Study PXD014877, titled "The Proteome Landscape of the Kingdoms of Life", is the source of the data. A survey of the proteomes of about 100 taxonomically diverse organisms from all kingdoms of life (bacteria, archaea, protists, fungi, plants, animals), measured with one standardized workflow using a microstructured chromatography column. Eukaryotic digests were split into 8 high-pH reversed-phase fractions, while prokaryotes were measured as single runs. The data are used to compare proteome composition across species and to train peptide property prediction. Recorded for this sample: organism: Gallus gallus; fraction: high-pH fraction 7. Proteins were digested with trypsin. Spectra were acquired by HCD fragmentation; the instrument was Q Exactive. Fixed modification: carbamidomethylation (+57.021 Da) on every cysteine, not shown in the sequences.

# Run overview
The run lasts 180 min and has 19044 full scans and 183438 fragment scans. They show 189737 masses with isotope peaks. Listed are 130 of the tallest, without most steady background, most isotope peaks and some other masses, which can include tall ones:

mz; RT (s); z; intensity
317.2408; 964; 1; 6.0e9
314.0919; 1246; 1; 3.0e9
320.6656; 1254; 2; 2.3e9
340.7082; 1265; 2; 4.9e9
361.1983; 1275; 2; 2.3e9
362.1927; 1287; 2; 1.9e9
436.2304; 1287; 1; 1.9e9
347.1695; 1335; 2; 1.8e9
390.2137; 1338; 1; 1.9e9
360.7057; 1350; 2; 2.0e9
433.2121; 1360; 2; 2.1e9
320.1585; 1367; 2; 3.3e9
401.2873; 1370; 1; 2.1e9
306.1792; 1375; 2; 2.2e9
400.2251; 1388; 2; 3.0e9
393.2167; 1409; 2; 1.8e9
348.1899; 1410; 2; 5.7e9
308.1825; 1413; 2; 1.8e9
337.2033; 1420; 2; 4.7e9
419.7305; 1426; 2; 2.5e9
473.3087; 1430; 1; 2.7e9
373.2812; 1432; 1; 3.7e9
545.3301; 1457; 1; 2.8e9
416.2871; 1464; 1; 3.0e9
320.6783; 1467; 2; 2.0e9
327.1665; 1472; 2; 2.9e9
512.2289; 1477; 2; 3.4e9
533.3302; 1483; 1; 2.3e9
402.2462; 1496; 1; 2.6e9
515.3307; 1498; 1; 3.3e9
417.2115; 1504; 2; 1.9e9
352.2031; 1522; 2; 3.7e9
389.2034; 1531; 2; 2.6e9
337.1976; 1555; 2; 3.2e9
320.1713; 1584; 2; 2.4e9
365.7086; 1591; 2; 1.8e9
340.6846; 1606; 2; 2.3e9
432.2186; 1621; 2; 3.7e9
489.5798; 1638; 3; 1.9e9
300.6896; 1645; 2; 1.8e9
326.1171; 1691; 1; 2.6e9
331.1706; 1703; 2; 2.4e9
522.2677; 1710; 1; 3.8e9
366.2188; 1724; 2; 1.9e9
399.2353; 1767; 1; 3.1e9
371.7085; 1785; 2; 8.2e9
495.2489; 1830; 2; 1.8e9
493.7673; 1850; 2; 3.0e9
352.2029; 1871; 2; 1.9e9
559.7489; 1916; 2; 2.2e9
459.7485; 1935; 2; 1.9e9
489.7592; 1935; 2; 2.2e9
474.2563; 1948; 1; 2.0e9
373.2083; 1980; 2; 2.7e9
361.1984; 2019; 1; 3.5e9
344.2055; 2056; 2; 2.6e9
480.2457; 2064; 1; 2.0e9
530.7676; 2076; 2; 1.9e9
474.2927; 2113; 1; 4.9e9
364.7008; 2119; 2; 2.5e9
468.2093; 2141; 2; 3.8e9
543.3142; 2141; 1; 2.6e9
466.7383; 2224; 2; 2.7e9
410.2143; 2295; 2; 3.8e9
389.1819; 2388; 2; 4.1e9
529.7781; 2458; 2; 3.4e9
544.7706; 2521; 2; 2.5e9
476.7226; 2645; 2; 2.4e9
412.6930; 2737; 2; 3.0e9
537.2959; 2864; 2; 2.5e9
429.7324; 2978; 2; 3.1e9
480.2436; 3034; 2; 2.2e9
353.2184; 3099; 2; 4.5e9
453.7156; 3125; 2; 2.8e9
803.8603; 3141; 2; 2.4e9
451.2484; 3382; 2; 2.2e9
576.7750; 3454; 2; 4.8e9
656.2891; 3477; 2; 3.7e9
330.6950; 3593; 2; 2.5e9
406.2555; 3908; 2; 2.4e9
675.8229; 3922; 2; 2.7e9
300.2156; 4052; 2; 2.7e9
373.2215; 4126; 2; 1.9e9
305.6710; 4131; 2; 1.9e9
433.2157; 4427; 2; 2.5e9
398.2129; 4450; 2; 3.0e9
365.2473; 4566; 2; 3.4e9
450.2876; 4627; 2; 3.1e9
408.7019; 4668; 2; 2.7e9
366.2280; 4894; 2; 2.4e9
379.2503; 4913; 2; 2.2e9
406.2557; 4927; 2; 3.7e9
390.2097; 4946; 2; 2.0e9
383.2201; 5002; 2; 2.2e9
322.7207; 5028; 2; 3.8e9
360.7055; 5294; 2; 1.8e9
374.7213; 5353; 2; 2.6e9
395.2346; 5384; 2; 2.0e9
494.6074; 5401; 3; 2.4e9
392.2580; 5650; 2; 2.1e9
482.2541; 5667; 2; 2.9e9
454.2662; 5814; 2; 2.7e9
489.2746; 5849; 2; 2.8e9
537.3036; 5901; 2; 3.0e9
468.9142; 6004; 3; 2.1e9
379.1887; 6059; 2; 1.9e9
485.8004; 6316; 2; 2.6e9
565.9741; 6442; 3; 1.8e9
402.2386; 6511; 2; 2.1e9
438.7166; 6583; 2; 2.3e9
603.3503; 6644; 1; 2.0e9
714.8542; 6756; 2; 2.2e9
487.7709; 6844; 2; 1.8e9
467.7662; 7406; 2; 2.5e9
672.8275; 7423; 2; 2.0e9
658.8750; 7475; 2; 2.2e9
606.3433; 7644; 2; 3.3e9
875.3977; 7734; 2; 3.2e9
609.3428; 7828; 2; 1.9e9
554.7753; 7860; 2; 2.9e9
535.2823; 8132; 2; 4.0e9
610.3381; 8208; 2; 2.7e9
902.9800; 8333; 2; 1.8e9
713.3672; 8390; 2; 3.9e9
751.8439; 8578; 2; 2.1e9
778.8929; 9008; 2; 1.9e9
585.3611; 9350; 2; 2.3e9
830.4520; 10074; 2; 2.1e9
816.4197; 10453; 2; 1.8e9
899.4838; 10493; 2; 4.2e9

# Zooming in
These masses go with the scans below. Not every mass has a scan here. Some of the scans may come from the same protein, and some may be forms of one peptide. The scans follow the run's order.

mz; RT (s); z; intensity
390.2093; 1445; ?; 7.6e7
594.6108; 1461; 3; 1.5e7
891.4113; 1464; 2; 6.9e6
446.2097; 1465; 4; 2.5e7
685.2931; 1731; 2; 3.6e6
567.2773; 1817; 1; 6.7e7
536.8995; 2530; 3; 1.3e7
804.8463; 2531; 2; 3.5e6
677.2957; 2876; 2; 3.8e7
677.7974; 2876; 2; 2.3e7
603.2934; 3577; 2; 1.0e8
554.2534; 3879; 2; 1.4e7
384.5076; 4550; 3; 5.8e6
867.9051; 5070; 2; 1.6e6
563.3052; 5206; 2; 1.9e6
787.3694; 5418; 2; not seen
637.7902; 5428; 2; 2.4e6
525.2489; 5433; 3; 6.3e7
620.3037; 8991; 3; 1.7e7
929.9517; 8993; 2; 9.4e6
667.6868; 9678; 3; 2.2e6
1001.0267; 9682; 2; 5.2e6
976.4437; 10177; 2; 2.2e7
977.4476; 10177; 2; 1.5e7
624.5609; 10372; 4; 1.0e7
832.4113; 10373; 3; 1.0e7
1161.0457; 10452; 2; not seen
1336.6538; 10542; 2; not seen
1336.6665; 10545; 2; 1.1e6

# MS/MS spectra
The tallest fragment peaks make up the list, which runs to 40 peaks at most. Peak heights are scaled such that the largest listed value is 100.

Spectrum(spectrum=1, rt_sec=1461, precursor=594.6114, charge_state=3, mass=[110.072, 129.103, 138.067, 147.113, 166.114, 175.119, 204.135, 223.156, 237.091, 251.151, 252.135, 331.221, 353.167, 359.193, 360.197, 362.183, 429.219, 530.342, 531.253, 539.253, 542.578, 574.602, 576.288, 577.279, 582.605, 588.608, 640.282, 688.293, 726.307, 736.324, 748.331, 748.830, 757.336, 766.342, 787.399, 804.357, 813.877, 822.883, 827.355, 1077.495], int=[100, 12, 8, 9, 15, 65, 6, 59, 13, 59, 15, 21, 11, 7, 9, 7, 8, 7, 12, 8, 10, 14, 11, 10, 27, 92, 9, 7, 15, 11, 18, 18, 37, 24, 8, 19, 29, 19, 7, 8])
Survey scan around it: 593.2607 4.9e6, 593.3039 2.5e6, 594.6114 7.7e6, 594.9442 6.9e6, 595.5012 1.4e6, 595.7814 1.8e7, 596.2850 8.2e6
Annotated peaks:
  175.12 y1
  331.22 y2
  166.11 y2^2
  252.14 y4^2
  353.17 y6^2
  766.34 y13^2
  822.88 y14^2
  251.15 b2
  1077.50 b9
  539.25 b9^2
  640.28 b11^2
  726.31 b13^2
  804.36 b14^2
  429.22 y3-17
  757.34 y13-18^2
  813.88 y14-18^2
  362.18 b3-18
  223.16 a2
  588.61 parent-18^3
  110.07 Imm-H
Suggested sequence: HLEAERPEDSDGDRR
Estimated confidence: highly likely, 90%
Source protein: Peroxisomal biogenesis factor 19 (LOC107049500, A0A8V1AKK0)

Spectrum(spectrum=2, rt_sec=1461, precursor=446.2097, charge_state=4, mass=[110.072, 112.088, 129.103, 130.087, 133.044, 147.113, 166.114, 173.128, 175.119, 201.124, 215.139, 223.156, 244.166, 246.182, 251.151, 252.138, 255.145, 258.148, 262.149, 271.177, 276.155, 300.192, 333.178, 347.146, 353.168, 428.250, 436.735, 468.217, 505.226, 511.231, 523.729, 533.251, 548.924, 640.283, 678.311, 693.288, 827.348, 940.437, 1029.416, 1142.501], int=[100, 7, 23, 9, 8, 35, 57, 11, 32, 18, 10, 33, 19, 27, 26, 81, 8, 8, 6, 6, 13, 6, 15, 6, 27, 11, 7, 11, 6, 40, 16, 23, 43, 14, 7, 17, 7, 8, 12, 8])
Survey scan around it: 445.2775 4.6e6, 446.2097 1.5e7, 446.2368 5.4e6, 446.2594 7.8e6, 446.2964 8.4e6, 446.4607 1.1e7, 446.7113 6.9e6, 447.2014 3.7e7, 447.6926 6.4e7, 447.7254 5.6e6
The same neutral mass as scan 1, in a different charge state and at about the same time. Shared peaks include scan 1's b2, b11^2, y1, y2^2, y4^2 and y6^2.
Annotated peaks:
  175.12 y1
  166.11 y2^2
  252.14 y4^2
  353.17 y6^2
  523.73 y9^2
  468.22 y12^3
  511.23 y13^3
  548.92 y14^3
  251.15 b2
  640.28 b11^2
  1029.42 y9-17
  223.16 a2
  110.07 Imm-H
  112.09 Imm-R-17
Suggested sequence: HLEAERPEDSDGDRR
Estimated confidence: almost certain, 99%
Source protein: Peroxisomal biogenesis factor 19 (LOC107049500, A0A8V1AKK0)

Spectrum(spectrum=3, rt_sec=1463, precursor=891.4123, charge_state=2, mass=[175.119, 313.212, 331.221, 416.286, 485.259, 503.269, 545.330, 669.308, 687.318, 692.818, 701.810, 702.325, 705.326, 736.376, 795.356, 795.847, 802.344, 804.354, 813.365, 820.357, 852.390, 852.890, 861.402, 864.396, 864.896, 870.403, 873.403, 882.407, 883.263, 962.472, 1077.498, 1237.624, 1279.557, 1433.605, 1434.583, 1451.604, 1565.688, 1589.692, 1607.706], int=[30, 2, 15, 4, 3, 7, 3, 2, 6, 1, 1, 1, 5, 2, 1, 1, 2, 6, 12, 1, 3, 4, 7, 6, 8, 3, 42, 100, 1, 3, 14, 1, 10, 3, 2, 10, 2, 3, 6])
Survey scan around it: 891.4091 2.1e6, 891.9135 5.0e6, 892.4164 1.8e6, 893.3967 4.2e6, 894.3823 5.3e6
The same neutral mass as scan 1, in a different charge state and at about the same time. Recurring here: that scan's b9, b14^2, y1 and y2.
Annotated peaks:
  175.12 y1
  331.22 y2
  503.27 y4
  705.33 y6
  820.36 y7
  736.38 b6
  962.47 b8
  1077.50 b9
  1279.56 b11
  1451.60 b13
  1607.71 b14
  804.35 b14^2
  313.21 y2-18
  485.26 y4-18
  687.32 y6-18
  802.34 y7-18
  692.82 y12-18^2
  1433.61 b13-18
  1434.58 b13-17
  1589.69 b14-18
  795.36 b14-18^2
  795.85 b14-17^2
  882.41 parent-18^2
Suggested sequence: HLEAERPEDSDGDRR
Estimated confidence: almost certain, 99%
Source protein: Peroxisomal biogenesis factor 19 (LOC107049500, A0A8V1AKK0)

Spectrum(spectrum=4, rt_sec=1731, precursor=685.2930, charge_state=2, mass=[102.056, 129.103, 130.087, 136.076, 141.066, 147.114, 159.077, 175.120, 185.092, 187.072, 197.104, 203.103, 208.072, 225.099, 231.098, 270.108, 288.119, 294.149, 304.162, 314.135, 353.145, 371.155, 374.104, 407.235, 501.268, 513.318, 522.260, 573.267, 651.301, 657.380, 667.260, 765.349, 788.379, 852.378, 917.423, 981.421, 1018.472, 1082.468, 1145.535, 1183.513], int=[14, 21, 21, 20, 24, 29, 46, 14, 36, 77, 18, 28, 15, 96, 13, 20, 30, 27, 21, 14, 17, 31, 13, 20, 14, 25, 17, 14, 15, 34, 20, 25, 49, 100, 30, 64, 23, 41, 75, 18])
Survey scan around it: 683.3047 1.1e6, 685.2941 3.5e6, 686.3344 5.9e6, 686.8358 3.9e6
Annotated peaks:
  147.11 y1
  294.15 y2
  407.24 y3
  522.26 y4
  651.30 y5
  765.35 y6
  852.38 y7
  981.42 y8
  1082.47 y9
  1183.51 y10
  187.07 b2
  288.12 b3
  129.10 y1-18
  130.09 y1-17
  788.38 y7-64
  917.42 y8-64
  1018.47 y9-64
  270.11 b3-18
  371.16 b4-18
  159.08 a2
  185.09 internal-TT-18
  203.10 internal-TT
  231.10 internal-ET
  102.06 Imm-E
Suggested sequence: GETTESNEDLM[Oxidation]K
Estimated confidence: almost certain, 99%
Source protein: Golgi associated, gamma adaptin ear containing, ARF binding protein 1 (GGA1, A0A8V0YM89)

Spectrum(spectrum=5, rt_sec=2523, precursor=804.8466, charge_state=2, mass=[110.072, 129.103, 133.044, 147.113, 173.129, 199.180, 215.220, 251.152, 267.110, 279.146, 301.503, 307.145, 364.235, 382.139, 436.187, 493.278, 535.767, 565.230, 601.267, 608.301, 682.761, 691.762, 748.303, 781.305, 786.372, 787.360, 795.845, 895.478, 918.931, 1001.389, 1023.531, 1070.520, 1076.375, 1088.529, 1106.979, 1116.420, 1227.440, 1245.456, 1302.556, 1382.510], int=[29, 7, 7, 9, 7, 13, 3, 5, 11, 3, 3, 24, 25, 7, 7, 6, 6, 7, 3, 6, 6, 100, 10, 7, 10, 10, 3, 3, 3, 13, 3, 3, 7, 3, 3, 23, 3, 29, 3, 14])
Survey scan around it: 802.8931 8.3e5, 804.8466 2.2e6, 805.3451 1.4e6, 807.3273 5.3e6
Annotated peaks:
  147.11 y1
  307.15 y2
  436.19 y3
  565.23 y4
  781.31 y6
  1001.39 y8
  1116.42 y9
  1245.46 y10
  1382.51 y11
  691.76 y11^2
  748.30 y12^2
  364.24 b3
  493.28 b4
  608.30 b5
  1302.56 b11
  129.10 y1-18
  1227.44 y10-18
  682.76 y11-18^2
  199.18 a2
  795.85 parent-18^2
  251.15 internal-IH
  267.11 internal-HE
  382.14 internal-HED
  110.07 Imm-H
  133.04 Imm-C(cam)
Suggested sequence: IIHEDGYSEEECK
Estimated confidence: almost certain, 99%
Source protein: a variant or close relative of Guanine nucleotide-binding protein G(i) subunit alpha-2 (GNAI2, P50147)

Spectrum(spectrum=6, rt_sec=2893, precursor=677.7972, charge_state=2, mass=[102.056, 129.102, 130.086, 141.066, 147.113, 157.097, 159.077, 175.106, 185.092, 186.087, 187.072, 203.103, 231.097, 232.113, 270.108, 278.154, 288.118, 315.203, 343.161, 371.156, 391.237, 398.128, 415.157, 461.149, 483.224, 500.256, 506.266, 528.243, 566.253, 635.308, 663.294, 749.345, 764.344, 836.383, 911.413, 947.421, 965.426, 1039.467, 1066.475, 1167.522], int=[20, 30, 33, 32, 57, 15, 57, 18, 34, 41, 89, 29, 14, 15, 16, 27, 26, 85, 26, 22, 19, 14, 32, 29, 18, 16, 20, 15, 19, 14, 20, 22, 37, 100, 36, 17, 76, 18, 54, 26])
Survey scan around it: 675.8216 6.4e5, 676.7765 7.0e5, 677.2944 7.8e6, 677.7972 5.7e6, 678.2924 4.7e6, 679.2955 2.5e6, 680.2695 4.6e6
Annotated peaks:
  147.11 y1
  278.15 y2
  391.24 y3
  506.27 y4
  635.31 y5
  749.35 y6
  836.38 y7
  965.43 y8
  1066.48 y9
  1167.52 y10
  187.07 b2
  288.12 b3
  129.10 y1-18
  130.09 y1-17
  947.42 y8-18
  270.11 b3-18
  371.16 b4-18
  159.08 a2
  185.09 internal-TT-18
  203.10 internal-TT
  231.10 internal-ET
  102.06 Imm-E
Suggested sequence: GETTESNEDLMK isolated at M+1
Estimated confidence: almost certain, 99%
Source protein: Golgi associated, gamma adaptin ear containing, ARF binding protein 1 (GGA1, A0A8V0YM89)

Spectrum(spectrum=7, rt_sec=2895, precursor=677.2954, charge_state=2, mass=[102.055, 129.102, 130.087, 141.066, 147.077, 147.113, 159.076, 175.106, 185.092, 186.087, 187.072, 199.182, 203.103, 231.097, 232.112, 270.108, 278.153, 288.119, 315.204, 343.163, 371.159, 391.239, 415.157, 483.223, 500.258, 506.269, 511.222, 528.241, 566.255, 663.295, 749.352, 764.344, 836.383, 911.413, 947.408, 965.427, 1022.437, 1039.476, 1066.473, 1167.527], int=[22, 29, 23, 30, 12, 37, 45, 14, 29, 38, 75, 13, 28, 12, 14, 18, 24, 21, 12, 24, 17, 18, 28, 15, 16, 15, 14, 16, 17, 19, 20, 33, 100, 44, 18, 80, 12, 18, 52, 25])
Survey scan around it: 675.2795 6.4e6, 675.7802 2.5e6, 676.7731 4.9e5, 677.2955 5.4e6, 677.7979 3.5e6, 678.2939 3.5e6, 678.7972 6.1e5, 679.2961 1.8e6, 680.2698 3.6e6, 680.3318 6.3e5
Against scan 4, the neutral mass is about 16.00 Da lighter. Recurring here: that scan's b2, b3 and y1. Shifted by that mass: scan 4's y2 to 278.15, y3 to 391.24, y4 to 506.27, y6 to 749.35, y7 to 836.38.
Annotated peaks:
  147.11 y1
  278.15 y2
  391.24 y3
  506.27 y4
  749.35 y6
  836.38 y7
  965.43 y8
  1066.47 y9
  1167.53 y10
  187.07 b2
  288.12 b3
  129.10 y1-18
  130.09 y1-17
  947.41 y8-18
  270.11 b3-18
  371.16 b4-18
  159.08 a2
  175.11 internal-TT-28
  185.09 internal-TT-18
  203.10 internal-TT
  231.10 internal-ET
  102.06 Imm-E
Suggested sequence: GETTESNEDLMK
Estimated confidence: almost certain, 99%
Source protein: Golgi associated, gamma adaptin ear containing, ARF binding protein 1 (GGA1, A0A8V0YM89)

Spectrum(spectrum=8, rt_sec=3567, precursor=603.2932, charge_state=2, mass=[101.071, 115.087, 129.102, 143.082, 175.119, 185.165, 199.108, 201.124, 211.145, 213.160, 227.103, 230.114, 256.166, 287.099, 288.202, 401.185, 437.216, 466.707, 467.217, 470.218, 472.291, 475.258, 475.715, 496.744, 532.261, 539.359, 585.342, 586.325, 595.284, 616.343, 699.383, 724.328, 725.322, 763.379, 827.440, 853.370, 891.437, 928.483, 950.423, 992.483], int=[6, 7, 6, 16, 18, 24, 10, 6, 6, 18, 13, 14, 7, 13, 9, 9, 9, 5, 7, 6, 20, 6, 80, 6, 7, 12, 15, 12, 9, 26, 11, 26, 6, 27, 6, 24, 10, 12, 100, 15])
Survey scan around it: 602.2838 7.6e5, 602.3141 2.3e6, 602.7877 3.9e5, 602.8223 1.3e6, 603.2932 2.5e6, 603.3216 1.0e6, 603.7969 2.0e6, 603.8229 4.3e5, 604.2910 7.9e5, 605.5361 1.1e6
Annotated peaks:
  175.12 y1
  595.28 y4
  724.33 y5
  853.37 y6
  950.42 y7
  475.72 y7^2
  532.26 y8^2
  143.08 b2
  256.17 b3
  466.71 y7-18^2
  115.09 a2
  199.11 internal-PE-28
  211.15 internal-LP
  227.10 internal-PE
  101.07 Imm-Q
Suggested sequence: AALPEEQYER
Estimated confidence: almost certain, 99%
Source protein: Peroxisomal biogenesis factor 19 (LOC107049500, A0A8V1AKK0)

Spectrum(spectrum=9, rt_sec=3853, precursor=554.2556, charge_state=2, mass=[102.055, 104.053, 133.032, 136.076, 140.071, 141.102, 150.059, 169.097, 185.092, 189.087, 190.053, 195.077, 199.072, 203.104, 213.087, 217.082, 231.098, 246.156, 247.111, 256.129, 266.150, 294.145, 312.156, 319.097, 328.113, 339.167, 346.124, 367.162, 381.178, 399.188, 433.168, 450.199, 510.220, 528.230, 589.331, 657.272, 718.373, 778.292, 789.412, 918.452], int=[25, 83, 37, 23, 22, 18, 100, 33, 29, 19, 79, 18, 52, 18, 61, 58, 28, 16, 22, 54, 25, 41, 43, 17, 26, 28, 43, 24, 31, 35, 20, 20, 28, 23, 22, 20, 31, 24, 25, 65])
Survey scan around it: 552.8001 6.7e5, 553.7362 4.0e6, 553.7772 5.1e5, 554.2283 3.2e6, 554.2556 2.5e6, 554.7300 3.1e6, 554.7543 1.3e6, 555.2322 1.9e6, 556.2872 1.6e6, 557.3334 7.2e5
Annotated peaks:
  246.16 y2
  589.33 y5
  718.37 y6
  789.41 y7
  918.45 y8
  190.05 b1
  319.10 b2
  102.06 Imm-E
  104.05 Imm-M
Suggested sequence: [Acetyl]-M[Oxidation]EAETLEAR
Estimated confidence: almost certain, 99%
Source protein: Golgi associated, gamma adaptin ear containing, ARF binding protein 1 (GGA1, A0A8V0YM89)

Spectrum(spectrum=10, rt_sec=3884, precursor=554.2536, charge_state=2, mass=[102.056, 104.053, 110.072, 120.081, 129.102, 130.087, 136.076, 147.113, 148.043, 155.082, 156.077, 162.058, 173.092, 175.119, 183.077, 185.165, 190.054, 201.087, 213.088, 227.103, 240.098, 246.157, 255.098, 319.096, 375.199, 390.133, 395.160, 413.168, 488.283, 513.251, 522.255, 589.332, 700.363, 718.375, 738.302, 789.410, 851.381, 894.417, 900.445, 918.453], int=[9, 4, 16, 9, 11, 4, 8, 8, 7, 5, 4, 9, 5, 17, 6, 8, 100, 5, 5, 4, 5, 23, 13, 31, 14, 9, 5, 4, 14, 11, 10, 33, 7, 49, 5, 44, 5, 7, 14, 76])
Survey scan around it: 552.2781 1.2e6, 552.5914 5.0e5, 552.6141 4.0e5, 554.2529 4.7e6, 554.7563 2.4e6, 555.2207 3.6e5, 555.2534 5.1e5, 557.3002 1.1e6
The same precursor as scan 9. The peaks in common include scan 9's b1, b2, y2, y5, y6, y7 and y8.
Annotated peaks:
  175.12 y1
  246.16 y2
  375.20 y3
  488.28 y4
  589.33 y5
  718.38 y6
  789.41 y7
  918.45 y8
  190.05 b1
  319.10 b2
  390.13 b3
  700.36 y6-18
  900.45 y8-18
  255.10 b2-64
  162.06 a1
  522.26 parent-64^2
  173.09 internal-EA-28
  183.08 internal-EA-18
  201.09 internal-EA
  102.06 Imm-E
  104.05 Imm-M
Suggested sequence: [Acetyl]-M[Oxidation]EAETLEAR
Estimated confidence: almost certain, 99%
Source protein: Golgi associated, gamma adaptin ear containing, ARF binding protein 1 (GGA1, A0A8V0YM89)

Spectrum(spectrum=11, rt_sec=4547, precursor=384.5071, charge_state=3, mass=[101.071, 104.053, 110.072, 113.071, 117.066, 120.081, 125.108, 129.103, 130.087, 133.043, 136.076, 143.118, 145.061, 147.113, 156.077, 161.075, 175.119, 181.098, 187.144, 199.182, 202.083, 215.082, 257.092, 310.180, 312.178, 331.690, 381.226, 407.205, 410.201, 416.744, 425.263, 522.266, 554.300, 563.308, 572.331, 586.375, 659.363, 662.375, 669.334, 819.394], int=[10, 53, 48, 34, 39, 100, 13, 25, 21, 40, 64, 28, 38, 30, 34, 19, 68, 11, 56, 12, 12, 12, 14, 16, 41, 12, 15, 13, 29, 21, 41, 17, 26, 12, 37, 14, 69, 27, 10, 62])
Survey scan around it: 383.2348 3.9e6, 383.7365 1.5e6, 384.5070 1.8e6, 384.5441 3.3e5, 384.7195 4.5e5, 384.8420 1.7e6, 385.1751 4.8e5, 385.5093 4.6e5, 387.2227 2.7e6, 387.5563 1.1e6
Annotated peaks:
  175.12 y1
  312.18 y2
  425.26 y3
  572.33 y4
  659.36 y5
  819.39 y6
  410.20 y6^2
  145.06 b2
  202.08 b3
  117.07 a2
  104.05 Imm-M
  110.07 Imm-H
  120.08 Imm-F
  133.04 Imm-C(cam)
Suggested sequence: SGGMCSFLHR
Estimated confidence: almost certain, 99%
Source protein: Nesprin-3 (SYNE3, A0A8V0Z625)

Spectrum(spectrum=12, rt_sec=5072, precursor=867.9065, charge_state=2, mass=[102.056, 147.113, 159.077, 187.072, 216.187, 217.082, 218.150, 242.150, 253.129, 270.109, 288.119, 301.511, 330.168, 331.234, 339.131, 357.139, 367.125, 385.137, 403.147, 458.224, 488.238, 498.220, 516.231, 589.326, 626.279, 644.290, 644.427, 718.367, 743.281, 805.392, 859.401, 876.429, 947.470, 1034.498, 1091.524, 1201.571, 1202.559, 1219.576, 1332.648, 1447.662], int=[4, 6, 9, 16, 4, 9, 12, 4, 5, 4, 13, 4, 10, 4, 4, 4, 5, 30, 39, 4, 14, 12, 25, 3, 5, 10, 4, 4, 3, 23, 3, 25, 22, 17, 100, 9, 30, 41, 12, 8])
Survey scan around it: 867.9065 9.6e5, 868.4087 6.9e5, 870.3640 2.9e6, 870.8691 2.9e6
Annotated peaks:
  147.11 y1
  218.15 y2
  331.23 y3
  589.33 y5
  718.37 y6
  805.39 y7
  876.43 y8
  947.47 y9
  1034.50 y10
  1091.52 y11
  1219.58 y12
  1332.65 y13
  187.07 b2
  288.12 b3
  403.15 b4
  516.23 b5
  644.29 b6
  1201.57 y12-18
  1202.56 y12-17
  270.11 b3-18
  385.14 b4-18
  498.22 b5-18
  626.28 b6-18
  159.08 a2
  488.24 a5
  859.40 parent-17^2
  217.08 internal-TD
  242.15 internal-LQ
  330.17 internal-TDL
  458.22 internal-TDLQ
  102.06 Imm-E
Suggested sequence: N[Deamidated]ATDLQGSAASEEELAK
Estimated confidence: almost certain, 99%
Source protein: Peroxisomal biogenesis factor 19 (LOC107049500, A0A8V1AKK0)

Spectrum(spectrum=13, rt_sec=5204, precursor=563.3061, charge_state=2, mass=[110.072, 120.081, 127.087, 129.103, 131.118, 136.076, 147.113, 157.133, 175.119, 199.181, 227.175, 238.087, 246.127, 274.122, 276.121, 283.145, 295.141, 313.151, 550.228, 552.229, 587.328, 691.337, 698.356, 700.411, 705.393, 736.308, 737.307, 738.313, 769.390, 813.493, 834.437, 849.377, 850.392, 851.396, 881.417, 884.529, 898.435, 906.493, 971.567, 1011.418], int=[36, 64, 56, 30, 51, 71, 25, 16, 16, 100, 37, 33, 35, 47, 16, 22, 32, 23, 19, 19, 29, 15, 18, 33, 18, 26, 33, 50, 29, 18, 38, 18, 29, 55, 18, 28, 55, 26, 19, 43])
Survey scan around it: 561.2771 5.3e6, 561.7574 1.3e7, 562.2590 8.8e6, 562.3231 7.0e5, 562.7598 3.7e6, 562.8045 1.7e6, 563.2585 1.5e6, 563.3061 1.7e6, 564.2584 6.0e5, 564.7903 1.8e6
Annotated peaks:
  147.11 y1
  698.36 y5
  769.39 y6
  898.44 y7
  227.18 b2
  129.10 y1-18
  705.39 y6-64
  834.44 y7-64
  881.42 y7-17
  199.18 a2
  136.08 Imm-Y
Suggested sequence: ILEAYQM[Oxidation]LK isolated at M+1
Estimated confidence: almost certain, 99%
Source protein: Golgi associated, gamma adaptin ear containing, ARF binding protein 1 (GGA1, A0A8V0YM89)

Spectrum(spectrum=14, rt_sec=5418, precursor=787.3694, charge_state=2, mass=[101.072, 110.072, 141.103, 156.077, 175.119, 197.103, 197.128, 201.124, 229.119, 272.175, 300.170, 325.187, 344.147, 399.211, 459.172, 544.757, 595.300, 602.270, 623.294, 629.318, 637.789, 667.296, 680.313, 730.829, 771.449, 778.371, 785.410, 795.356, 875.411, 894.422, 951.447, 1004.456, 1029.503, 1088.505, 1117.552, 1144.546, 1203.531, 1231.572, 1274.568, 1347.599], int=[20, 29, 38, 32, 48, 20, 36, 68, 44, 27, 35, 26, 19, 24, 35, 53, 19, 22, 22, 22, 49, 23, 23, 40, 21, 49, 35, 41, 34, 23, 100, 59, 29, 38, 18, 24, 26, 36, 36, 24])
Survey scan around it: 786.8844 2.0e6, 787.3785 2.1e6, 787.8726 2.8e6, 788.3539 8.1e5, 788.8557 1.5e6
Annotated peaks:
  175.12 y1
  667.30 y5
  795.36 y6
  894.42 y7
  951.45 y8
  1088.51 y9
  544.76 y9^2
  1203.53 y10
  602.27 y10^2
  1274.57 y11
  637.79 y11^2
  730.83 y12^2
  300.17 b2
  623.29 b5
  680.31 b6
  272.18 a2
  595.30 a5
  778.37 parent-18^2
  101.07 Imm-Q
  110.07 Imm-H
Suggested sequence: LWADHGVQACFNR
Estimated confidence: almost certain, 99%
Source protein: Guanine nucleotide-binding protein G(i) subunit alpha-2 (GNAI2, P50147)

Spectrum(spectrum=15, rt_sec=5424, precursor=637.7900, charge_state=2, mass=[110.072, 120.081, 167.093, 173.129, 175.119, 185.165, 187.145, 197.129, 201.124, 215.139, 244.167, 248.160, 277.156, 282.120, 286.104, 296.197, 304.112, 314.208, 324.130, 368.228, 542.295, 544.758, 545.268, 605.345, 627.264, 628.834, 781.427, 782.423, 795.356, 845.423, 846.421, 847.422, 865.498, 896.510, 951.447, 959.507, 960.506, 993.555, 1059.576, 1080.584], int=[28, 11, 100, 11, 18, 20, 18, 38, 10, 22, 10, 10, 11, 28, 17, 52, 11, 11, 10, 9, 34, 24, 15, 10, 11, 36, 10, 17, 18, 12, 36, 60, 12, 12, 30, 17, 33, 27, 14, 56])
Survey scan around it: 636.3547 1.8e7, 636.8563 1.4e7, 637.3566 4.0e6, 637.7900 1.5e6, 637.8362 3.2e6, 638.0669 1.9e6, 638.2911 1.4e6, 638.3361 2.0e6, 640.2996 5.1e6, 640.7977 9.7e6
Against scan 14, this peptide measures about 299.16 Da lighter. Recurring here: that scan's y1, y6, y8 and y9^2. Moved by the same mass: that scan's b5 to 324.13 (b3 here).
Annotated peaks:
  175.12 y1
  795.36 y6
  951.45 y8
  544.76 y9^2
  324.13 b3
  110.07 Imm-H
  120.08 Imm-F
Suggested sequence: ADHGVQACFNR
Estimated confidence: more likely than not, 75%
Other possibilities: another sequence or form, less likely, 25%
Source protein: Guanine nucleotide-binding protein G(i) subunit alpha-2 (GNAI2, P50147), if the peptide is right

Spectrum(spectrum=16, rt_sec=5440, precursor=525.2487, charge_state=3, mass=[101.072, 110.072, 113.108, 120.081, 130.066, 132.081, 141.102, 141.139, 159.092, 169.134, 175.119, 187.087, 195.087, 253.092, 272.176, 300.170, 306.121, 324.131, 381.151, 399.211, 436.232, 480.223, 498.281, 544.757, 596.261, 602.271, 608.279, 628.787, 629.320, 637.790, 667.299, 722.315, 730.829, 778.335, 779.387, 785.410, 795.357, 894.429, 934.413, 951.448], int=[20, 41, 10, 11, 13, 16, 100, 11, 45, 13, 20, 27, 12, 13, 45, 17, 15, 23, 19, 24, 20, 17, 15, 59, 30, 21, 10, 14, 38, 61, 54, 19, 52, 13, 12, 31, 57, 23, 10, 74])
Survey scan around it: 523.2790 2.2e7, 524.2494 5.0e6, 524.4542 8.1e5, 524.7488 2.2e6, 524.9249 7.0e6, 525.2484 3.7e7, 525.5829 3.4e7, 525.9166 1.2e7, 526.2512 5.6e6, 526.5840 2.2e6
Same neutral mass as scan 14, at another charge and at about the same time. Recurring here: that scan's y5, y6, y7, y8, y9^2, y10^2, y11^2 and y12^2.
Annotated peaks:
  175.12 y1
  436.23 y3
  596.26 y4
  667.30 y5
  795.36 y6
  894.43 y7
  951.45 y8
  544.76 y9^2
  602.27 y10^2
  637.79 y11^2
  730.83 y12^2
  300.17 b2
  779.39 b7
  778.34 y6-17
  934.41 y8-17
  628.79 y11-18^2
  722.32 y12-17^2
  272.18 a2
  195.09 internal-HG
  253.09 internal-DH
  324.13 internal-ADH
  381.15 internal-ADHG
  101.07 Imm-Q
  110.07 Imm-H
  120.08 Imm-F
  159.09 Imm-W
Suggested sequence: LWADHGVQACFNR
Estimated confidence: almost certain, 99%
Source protein: Guanine nucleotide-binding protein G(i) subunit alpha-2 (GNAI2, P50147)

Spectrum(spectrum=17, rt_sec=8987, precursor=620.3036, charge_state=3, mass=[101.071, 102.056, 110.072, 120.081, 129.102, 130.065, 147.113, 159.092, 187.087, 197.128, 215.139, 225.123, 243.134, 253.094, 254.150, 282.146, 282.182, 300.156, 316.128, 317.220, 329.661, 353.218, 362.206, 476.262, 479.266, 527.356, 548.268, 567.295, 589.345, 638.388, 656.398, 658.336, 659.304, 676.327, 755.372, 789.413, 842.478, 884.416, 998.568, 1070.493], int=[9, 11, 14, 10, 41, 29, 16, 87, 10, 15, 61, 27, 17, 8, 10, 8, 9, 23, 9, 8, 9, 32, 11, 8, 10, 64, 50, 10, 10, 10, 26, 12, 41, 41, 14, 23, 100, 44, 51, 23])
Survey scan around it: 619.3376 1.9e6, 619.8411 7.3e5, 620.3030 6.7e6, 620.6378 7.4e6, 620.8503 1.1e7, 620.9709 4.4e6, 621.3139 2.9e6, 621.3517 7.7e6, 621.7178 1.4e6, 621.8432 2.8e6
Annotated peaks:
  147.11 y1
  362.21 y3
  548.27 y5
  676.33 y6
  789.41 y7
  479.27 b4
  755.37 b6
  884.42 b7
  1070.49 b8
  129.10 y1-18
  659.30 y6-17
  329.66 y6-18^2
  101.07 Imm-Q
  102.06 Imm-E
  110.07 Imm-H
  120.08 Imm-F
  159.09 Imm-W
Suggested sequence: LLHDFEEWLQGENTK
Estimated confidence: almost certain, 99%
Source protein: Nesprin-3 (SYNE3, A0A8V0Z625)
Likely also present: ELGVWEPLAVK [z=2] - b2 243.13, b3 300.16, y3 317.22, y5 527.36, y6 656.40, y7 842.48, y9 998.57

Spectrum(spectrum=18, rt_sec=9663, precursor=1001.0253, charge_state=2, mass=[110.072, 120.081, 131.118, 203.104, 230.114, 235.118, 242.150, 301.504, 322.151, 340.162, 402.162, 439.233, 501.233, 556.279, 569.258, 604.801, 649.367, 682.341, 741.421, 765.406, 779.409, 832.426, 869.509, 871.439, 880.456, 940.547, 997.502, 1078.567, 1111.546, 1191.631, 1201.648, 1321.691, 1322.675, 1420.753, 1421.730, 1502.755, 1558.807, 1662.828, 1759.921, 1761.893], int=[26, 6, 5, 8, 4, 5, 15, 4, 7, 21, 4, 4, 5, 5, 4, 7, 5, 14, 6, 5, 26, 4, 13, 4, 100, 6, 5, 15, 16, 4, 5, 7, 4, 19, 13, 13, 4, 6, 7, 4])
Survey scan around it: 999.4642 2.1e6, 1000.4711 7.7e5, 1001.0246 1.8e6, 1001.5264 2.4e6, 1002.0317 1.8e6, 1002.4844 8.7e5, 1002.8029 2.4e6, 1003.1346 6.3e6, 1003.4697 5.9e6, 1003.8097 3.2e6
Annotated peaks:
  203.10 y2
  340.16 y3
  439.23 y4
  649.37 y6
  1078.57 y10
  1191.63 y11
  1421.73 y13
  1662.83 y16
  1759.92 y17
  880.46 y17^2
  242.15 b2
  322.15 y3-18
  871.44 y17-18^2
  235.12 internal-HP
  569.26 internal-PPSGTE
  110.07 Imm-H
  120.08 Imm-F
Suggested sequence: LQPPSGTELPAFNPIVHPS
Estimated confidence: almost certain, 99%
Source protein: Golgi associated, gamma adaptin ear containing, ARF binding protein 1 (GGA1, A0A8V0YM89)

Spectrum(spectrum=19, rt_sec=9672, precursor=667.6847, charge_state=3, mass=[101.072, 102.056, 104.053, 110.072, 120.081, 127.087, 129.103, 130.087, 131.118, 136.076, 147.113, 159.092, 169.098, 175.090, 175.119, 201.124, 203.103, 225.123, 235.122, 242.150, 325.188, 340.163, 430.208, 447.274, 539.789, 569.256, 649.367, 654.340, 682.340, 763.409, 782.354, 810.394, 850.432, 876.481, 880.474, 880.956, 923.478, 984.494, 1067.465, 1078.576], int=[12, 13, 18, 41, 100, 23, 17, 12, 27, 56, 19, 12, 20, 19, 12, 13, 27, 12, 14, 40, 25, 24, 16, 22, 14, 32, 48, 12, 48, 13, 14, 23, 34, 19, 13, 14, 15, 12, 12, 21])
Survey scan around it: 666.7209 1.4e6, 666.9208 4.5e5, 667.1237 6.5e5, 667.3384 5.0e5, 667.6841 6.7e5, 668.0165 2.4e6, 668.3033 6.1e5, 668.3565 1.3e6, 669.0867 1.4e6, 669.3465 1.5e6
The same neutral mass as scan 18, at another charge and at about the same time. Recurring here: scan 18's b2, y2, y3, y6 and y10.
Annotated peaks:
  203.10 y2
  340.16 y3
  649.37 y6
  325.19 y6^2
  763.41 y7
  1078.58 y10
  539.79 y10^2
  242.15 b2
  810.39 b8
  923.48 b9
  225.12 b2-17
  169.10 internal-PA
  235.12 internal-HP
  430.21 internal-PAFN
  447.27 internal-PIVH
  569.26 internal-PPSGTE
  101.07 Imm-Q
  102.06 Imm-E
  110.07 Imm-H
  120.08 Imm-F
Suggested sequence: LQPPSGTELPAFNPIVHPS
Estimated confidence: highly likely, 90%
Source protein: Golgi associated, gamma adaptin ear containing, ARF binding protein 1 (GGA1, A0A8V0YM89)

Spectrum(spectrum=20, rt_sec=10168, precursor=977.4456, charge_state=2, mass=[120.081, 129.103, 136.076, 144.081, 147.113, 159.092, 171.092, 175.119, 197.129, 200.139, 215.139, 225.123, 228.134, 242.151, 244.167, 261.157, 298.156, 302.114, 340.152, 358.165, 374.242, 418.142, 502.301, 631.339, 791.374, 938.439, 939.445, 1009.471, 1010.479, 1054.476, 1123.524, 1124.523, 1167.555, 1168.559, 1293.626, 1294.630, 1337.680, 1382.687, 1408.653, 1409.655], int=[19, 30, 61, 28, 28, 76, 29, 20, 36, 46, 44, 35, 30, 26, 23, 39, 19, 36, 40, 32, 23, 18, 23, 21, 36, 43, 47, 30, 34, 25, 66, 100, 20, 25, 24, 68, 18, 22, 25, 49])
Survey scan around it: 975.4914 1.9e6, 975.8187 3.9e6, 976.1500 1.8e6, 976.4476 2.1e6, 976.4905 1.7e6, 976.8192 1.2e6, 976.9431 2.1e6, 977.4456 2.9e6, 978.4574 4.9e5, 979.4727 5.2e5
Annotated peaks:
  147.11 y1
  261.16 y2
  374.24 y3
  502.30 y4
  631.34 y5
  791.37 y6
  938.44 y7
  1009.47 y8
  1123.52 y9
  1293.63 y11
  1408.65 y12
  358.17 b3
  129.10 y1-18
  225.12 b2-18
  340.15 b3-18
  215.14 a2
  200.14 internal-IN-28
  228.13 internal-IN
  242.15 internal-QL
  302.11 internal-DW
  418.14 internal-CEQ
  120.08 Imm-F
  159.09 Imm-W
  939.45 y7 isotope
  1010.48 y8 isotope
  1124.52 y9 isotope
  1294.63 y11 isotope
  1409.66 y12 isotope
Suggested sequence: ELDWDGINAFCEQLNK isolated at M+2
Estimated confidence: almost certain, 98%
Source protein: Golgi associated, gamma adaptin ear containing, ARF binding protein 1 (GGA1, A0A8V0YM89)

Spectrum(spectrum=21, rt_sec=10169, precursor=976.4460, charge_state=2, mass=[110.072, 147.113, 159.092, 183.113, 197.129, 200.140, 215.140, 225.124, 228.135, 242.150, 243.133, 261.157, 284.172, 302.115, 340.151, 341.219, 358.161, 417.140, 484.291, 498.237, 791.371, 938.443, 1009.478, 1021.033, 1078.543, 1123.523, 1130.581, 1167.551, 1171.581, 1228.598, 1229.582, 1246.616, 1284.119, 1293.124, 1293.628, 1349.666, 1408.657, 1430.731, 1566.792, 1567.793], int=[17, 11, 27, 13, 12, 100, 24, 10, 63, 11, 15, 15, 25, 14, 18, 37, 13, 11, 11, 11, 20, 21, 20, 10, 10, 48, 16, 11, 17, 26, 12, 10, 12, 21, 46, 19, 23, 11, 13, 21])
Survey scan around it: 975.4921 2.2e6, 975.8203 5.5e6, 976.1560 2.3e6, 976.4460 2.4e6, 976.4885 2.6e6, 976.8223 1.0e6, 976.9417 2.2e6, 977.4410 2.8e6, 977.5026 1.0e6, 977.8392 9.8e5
Annotated peaks:
  147.11 y1
  261.16 y2
  791.37 y6
  938.44 y7
  1009.48 y8
  1123.52 y9
  1293.63 y11
  1408.66 y12
  243.13 b2
  358.16 b3
  484.29 y4-18
  225.12 b2-18
  340.15 b3-18
  215.14 a2
  417.14 internal-DWD
  159.09 Imm-W
Suggested sequence: ELDWDGINAFCEQLNK
Estimated confidence: almost certain, 99%
Source protein: Golgi associated, gamma adaptin ear containing, ARF binding protein 1 (GGA1, A0A8V0YM89)

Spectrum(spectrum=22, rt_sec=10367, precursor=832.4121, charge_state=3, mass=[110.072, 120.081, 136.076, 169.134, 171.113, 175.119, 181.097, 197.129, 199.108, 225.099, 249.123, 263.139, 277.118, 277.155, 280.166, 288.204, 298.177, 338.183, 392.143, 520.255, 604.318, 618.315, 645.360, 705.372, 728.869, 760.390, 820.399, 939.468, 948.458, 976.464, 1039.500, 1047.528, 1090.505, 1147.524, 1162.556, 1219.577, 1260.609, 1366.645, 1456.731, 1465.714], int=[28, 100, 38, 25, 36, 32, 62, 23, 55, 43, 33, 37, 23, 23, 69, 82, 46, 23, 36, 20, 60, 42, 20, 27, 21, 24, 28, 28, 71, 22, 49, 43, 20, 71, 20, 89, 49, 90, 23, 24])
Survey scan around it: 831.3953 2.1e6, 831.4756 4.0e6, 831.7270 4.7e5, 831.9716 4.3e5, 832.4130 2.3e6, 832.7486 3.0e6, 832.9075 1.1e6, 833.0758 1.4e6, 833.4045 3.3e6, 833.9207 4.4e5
Annotated peaks:
  175.12 y1
  288.20 y2
  645.36 y5
  760.39 y6
  976.46 y8
  1090.51 y9
  1147.52 y10
  1260.61 y11
  1456.73 y13
  728.87 y13^2
  939.47 y16^2
  277.12 b2
  392.14 b3
  618.32 b5
  1039.50 b8
  520.26 b8^2
  249.12 a2
  169.13 internal-PV-28
  171.11 internal-IG
  197.13 internal-PV
  110.07 Imm-H
  120.08 Imm-F
Suggested sequence: FEDLLHFHPVIGNSEDLEDLR
Estimated confidence: almost certain, 99%
Source protein: Nesprin-3 (SYNE3, A0A8V0Z625)

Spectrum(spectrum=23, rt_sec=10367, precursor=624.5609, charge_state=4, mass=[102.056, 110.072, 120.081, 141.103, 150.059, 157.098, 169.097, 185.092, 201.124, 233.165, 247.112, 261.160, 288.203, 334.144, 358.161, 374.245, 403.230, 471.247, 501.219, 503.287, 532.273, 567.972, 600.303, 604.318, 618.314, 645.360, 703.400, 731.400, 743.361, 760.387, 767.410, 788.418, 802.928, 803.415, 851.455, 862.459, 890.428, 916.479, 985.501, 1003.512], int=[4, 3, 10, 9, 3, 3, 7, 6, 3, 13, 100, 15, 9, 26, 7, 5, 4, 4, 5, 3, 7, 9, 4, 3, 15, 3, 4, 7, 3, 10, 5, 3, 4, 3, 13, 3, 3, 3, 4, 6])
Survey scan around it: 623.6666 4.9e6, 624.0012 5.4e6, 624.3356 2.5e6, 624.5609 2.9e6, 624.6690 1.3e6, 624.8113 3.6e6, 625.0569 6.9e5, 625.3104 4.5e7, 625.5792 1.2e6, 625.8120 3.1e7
Same neutral mass as scan 22, at another charge and at about the same time. Shared peaks include that scan's b5, y2, y5 and y6.
Annotated peaks:
  288.20 y2
  403.23 y3
  532.27 y4
  645.36 y5
  760.39 y6
  618.31 b5
  743.36 y6-17
  600.30 b5-18
  102.06 Imm-E
  110.07 Imm-H
  120.08 Imm-F
Suggested sequence: FEDLLHFHPVIGNSEDLEDLR
Estimated confidence: highly likely, 90%
Source protein: Nesprin-3 (SYNE3, A0A8V0Z625)

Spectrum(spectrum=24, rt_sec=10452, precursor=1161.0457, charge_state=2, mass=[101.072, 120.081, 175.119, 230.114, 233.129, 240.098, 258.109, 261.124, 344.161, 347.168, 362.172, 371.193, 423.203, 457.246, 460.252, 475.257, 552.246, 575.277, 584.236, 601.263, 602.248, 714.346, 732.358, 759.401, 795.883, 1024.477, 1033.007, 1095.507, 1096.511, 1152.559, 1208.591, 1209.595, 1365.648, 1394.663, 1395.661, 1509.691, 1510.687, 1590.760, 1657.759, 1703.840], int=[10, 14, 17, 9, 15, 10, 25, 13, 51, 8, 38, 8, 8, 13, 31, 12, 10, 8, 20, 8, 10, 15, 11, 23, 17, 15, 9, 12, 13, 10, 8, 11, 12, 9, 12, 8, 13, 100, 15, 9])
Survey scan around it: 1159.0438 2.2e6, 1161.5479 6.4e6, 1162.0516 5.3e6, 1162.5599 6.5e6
Annotated peaks:
  175.12 y1
  1024.48 y9
  1095.51 y10
  1208.59 y11
  1394.66 y13
  1509.69 y14
  423.20 b3
  552.25 b4
  101.07 Imm-Q
  120.08 Imm-F
  1096.51 y10 isotope
  1209.60 y11 isotope
  1395.66 y13 isotope
  1510.69 y14 isotope
Suggested sequence: FFQELFDGELASQASAEFER
Estimated confidence: highly likely, 90%
Source protein: Peroxisomal biogenesis factor 19 (LOC107049500, A0A8V1AKK0)

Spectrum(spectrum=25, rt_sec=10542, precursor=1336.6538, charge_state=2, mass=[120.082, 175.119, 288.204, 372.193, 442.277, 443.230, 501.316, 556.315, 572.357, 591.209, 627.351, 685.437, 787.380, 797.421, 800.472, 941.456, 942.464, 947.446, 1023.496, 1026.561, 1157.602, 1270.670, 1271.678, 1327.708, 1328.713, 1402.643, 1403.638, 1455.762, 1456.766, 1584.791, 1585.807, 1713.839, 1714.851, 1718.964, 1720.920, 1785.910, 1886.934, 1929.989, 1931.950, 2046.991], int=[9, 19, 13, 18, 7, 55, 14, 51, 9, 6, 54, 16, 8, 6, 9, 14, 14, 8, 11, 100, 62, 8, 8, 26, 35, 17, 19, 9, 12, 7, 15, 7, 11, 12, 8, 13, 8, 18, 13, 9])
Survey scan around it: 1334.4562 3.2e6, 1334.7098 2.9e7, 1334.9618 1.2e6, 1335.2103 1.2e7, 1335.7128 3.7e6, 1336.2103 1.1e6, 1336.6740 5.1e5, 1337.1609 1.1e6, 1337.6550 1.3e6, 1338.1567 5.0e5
Annotated peaks:
  175.12 y1
  288.20 y2
  501.32 y4
  572.36 y5
  685.44 y6
  800.47 y7
  1026.56 y9
  1157.60 y10
  1327.71 y12
  1455.76 y13
  1713.84 y15
  1023.50 y18^2
  372.19 b3
  443.23 b4
  556.32 b5
  627.35 b6
  787.38 b7
  1402.64 b13
  941.46 b9-18
  120.08 Imm-F
  942.46 b9-18 isotope
  1328.71 y12 isotope
  1403.64 b13 isotope
  1456.77 y13 isotope
  1714.85 y15 isotope
Suggested sequence: [Gln->pyro-Glu]-QLFALACTAEEQGIMPEDLANVIR
Estimated confidence: almost certain, 99%
Source protein: Guanine nucleotide-binding protein G(i) subunit alpha-2 (GNAI2, P50147)

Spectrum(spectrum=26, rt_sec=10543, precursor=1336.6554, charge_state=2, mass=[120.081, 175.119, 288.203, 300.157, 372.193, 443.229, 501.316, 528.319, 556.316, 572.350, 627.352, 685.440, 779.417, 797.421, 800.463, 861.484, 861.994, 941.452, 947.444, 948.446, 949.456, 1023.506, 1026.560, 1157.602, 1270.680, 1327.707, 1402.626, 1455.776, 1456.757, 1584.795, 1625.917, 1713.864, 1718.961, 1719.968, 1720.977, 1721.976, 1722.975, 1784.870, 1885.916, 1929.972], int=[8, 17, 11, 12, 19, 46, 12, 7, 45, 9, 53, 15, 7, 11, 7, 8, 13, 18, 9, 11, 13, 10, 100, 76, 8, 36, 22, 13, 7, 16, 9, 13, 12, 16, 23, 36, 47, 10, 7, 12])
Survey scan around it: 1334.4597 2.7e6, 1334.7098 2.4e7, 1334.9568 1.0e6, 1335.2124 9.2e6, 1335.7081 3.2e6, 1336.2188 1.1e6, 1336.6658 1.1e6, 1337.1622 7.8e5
Same precursor as scan 25 and at about the same time. Recurring here: that scan's y5, y6, y7, y9, y10, y12, y13 and y15.
Annotated peaks:
  175.12 y1
  288.20 y2
  501.32 y4
  572.35 y5
  685.44 y6
  800.46 y7
  1026.56 y9
  1157.60 y10
  1270.68 y11
  1327.71 y12
  1455.78 y13
  1584.80 y14
  1713.86 y15
  1784.87 y16
  1885.92 y17
  372.19 b3
  443.23 b4
  556.32 b5
  627.35 b6
  1402.63 b13
  941.45 b9-18
  528.32 a5
  300.16 internal-DLA
  120.08 Imm-F
Suggested sequence: [Gln->pyro-Glu]-QLFALACTAEEQGIMPEDLANVIR
Estimated confidence: almost certain, 99%
Source protein: Guanine nucleotide-binding protein G(i) subunit alpha-2 (GNAI2, P50147)

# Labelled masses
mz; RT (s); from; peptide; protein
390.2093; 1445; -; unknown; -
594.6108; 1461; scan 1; HLEAERPEDSDGDRR; Peroxisomal biogenesis factor 19 (A0A8V1AKK0)
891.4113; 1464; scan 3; HLEAERPEDSDGDRR; Peroxisomal biogenesis factor 19 (A0A8V1AKK0)
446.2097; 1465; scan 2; HLEAERPEDSDGDRR; Peroxisomal biogenesis factor 19 (A0A8V1AKK0)
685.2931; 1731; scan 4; GETTESNEDLM[Oxidation]K; GGA1
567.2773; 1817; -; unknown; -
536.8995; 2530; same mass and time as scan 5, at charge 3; IIHEDGYSEEECK; a variant or close relative of GNAI2
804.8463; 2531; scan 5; IIHEDGYSEEECK; a variant or close relative of GNAI2
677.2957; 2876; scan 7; GETTESNEDLMK; GGA1
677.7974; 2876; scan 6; GETTESNEDLMK isolated at M+1; GGA1
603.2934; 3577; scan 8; AALPEEQYER; Peroxisomal biogenesis factor 19 (A0A8V1AKK0)
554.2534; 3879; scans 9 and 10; [Acetyl]-M[Oxidation]EAETLEAR; GGA1
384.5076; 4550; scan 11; SGGMCSFLHR; SYNE3
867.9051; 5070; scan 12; N[Deamidated]ATDLQGSAASEEELAK; Peroxisomal biogenesis factor 19 (A0A8V1AKK0)
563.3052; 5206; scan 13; ILEAYQM[Oxidation]LK isolated at M+1; GGA1
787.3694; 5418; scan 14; LWADHGVQACFNR; GNAI2
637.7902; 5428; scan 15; ADHGVQACFNR (uncertain); GNAI2, if the peptide is right
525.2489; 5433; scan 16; LWADHGVQACFNR; GNAI2
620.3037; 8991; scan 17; LLHDFEEWLQGENTK; SYNE3
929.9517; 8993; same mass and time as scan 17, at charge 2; LLHDFEEWLQGENTK; SYNE3
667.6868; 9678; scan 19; LQPPSGTELPAFNPIVHPS; GGA1
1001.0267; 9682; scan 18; LQPPSGTELPAFNPIVHPS; GGA1
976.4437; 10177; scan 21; ELDWDGINAFCEQLNK; GGA1
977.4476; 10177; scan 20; ELDWDGINAFCEQLNK isolated at M+2; GGA1
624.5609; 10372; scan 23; FEDLLHFHPVIGNSEDLEDLR; SYNE3
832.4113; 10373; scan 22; FEDLLHFHPVIGNSEDLEDLR; SYNE3
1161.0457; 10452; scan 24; FFQELFDGELASQASAEFER; Peroxisomal biogenesis factor 19 (A0A8V1AKK0)
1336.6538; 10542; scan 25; [Gln->pyro-Glu]-QLFALACTAEEQGIMPEDLANVIR; GNAI2
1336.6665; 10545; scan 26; [Gln->pyro-Glu]-QLFALACTAEEQGIMPEDLANVIR; GNAI2

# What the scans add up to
- Scans 1, 2, 3, 8, 12 and 24: 4 peptides of Peroxisomal biogenesis factor 19 (LOC107049500, A0A8V1AKK0). These scans cover residues 45-64, 114-130, 183-192 and 206-220 of its 271 residues.
- Scans 4, 6, 7, 9, 10, 13, 18, 19, 20 and 21: 5 peptides of Golgi associated, gamma adaptin ear containing, ARF binding protein 1 (GGA1, A0A8V0YM89). These scans cover residues 1-9, 20-35, 111-119, 217-228 and 581-599 of its 648 residues.
- Scans 5, 14, 16, 25 and 26: 3 peptides of Guanine nucleotide-binding protein G(i) subunit alpha-2 (GNAI2, P50147) or of its close relatives. Scan 15 may belong here too.
- Scans 11, 17, 22 and 23: 3 peptides of Nesprin-3 (SYNE3, A0A8V0Z625). These scans cover residues 809-823, 859-879 and 912-921 of its 974 residues.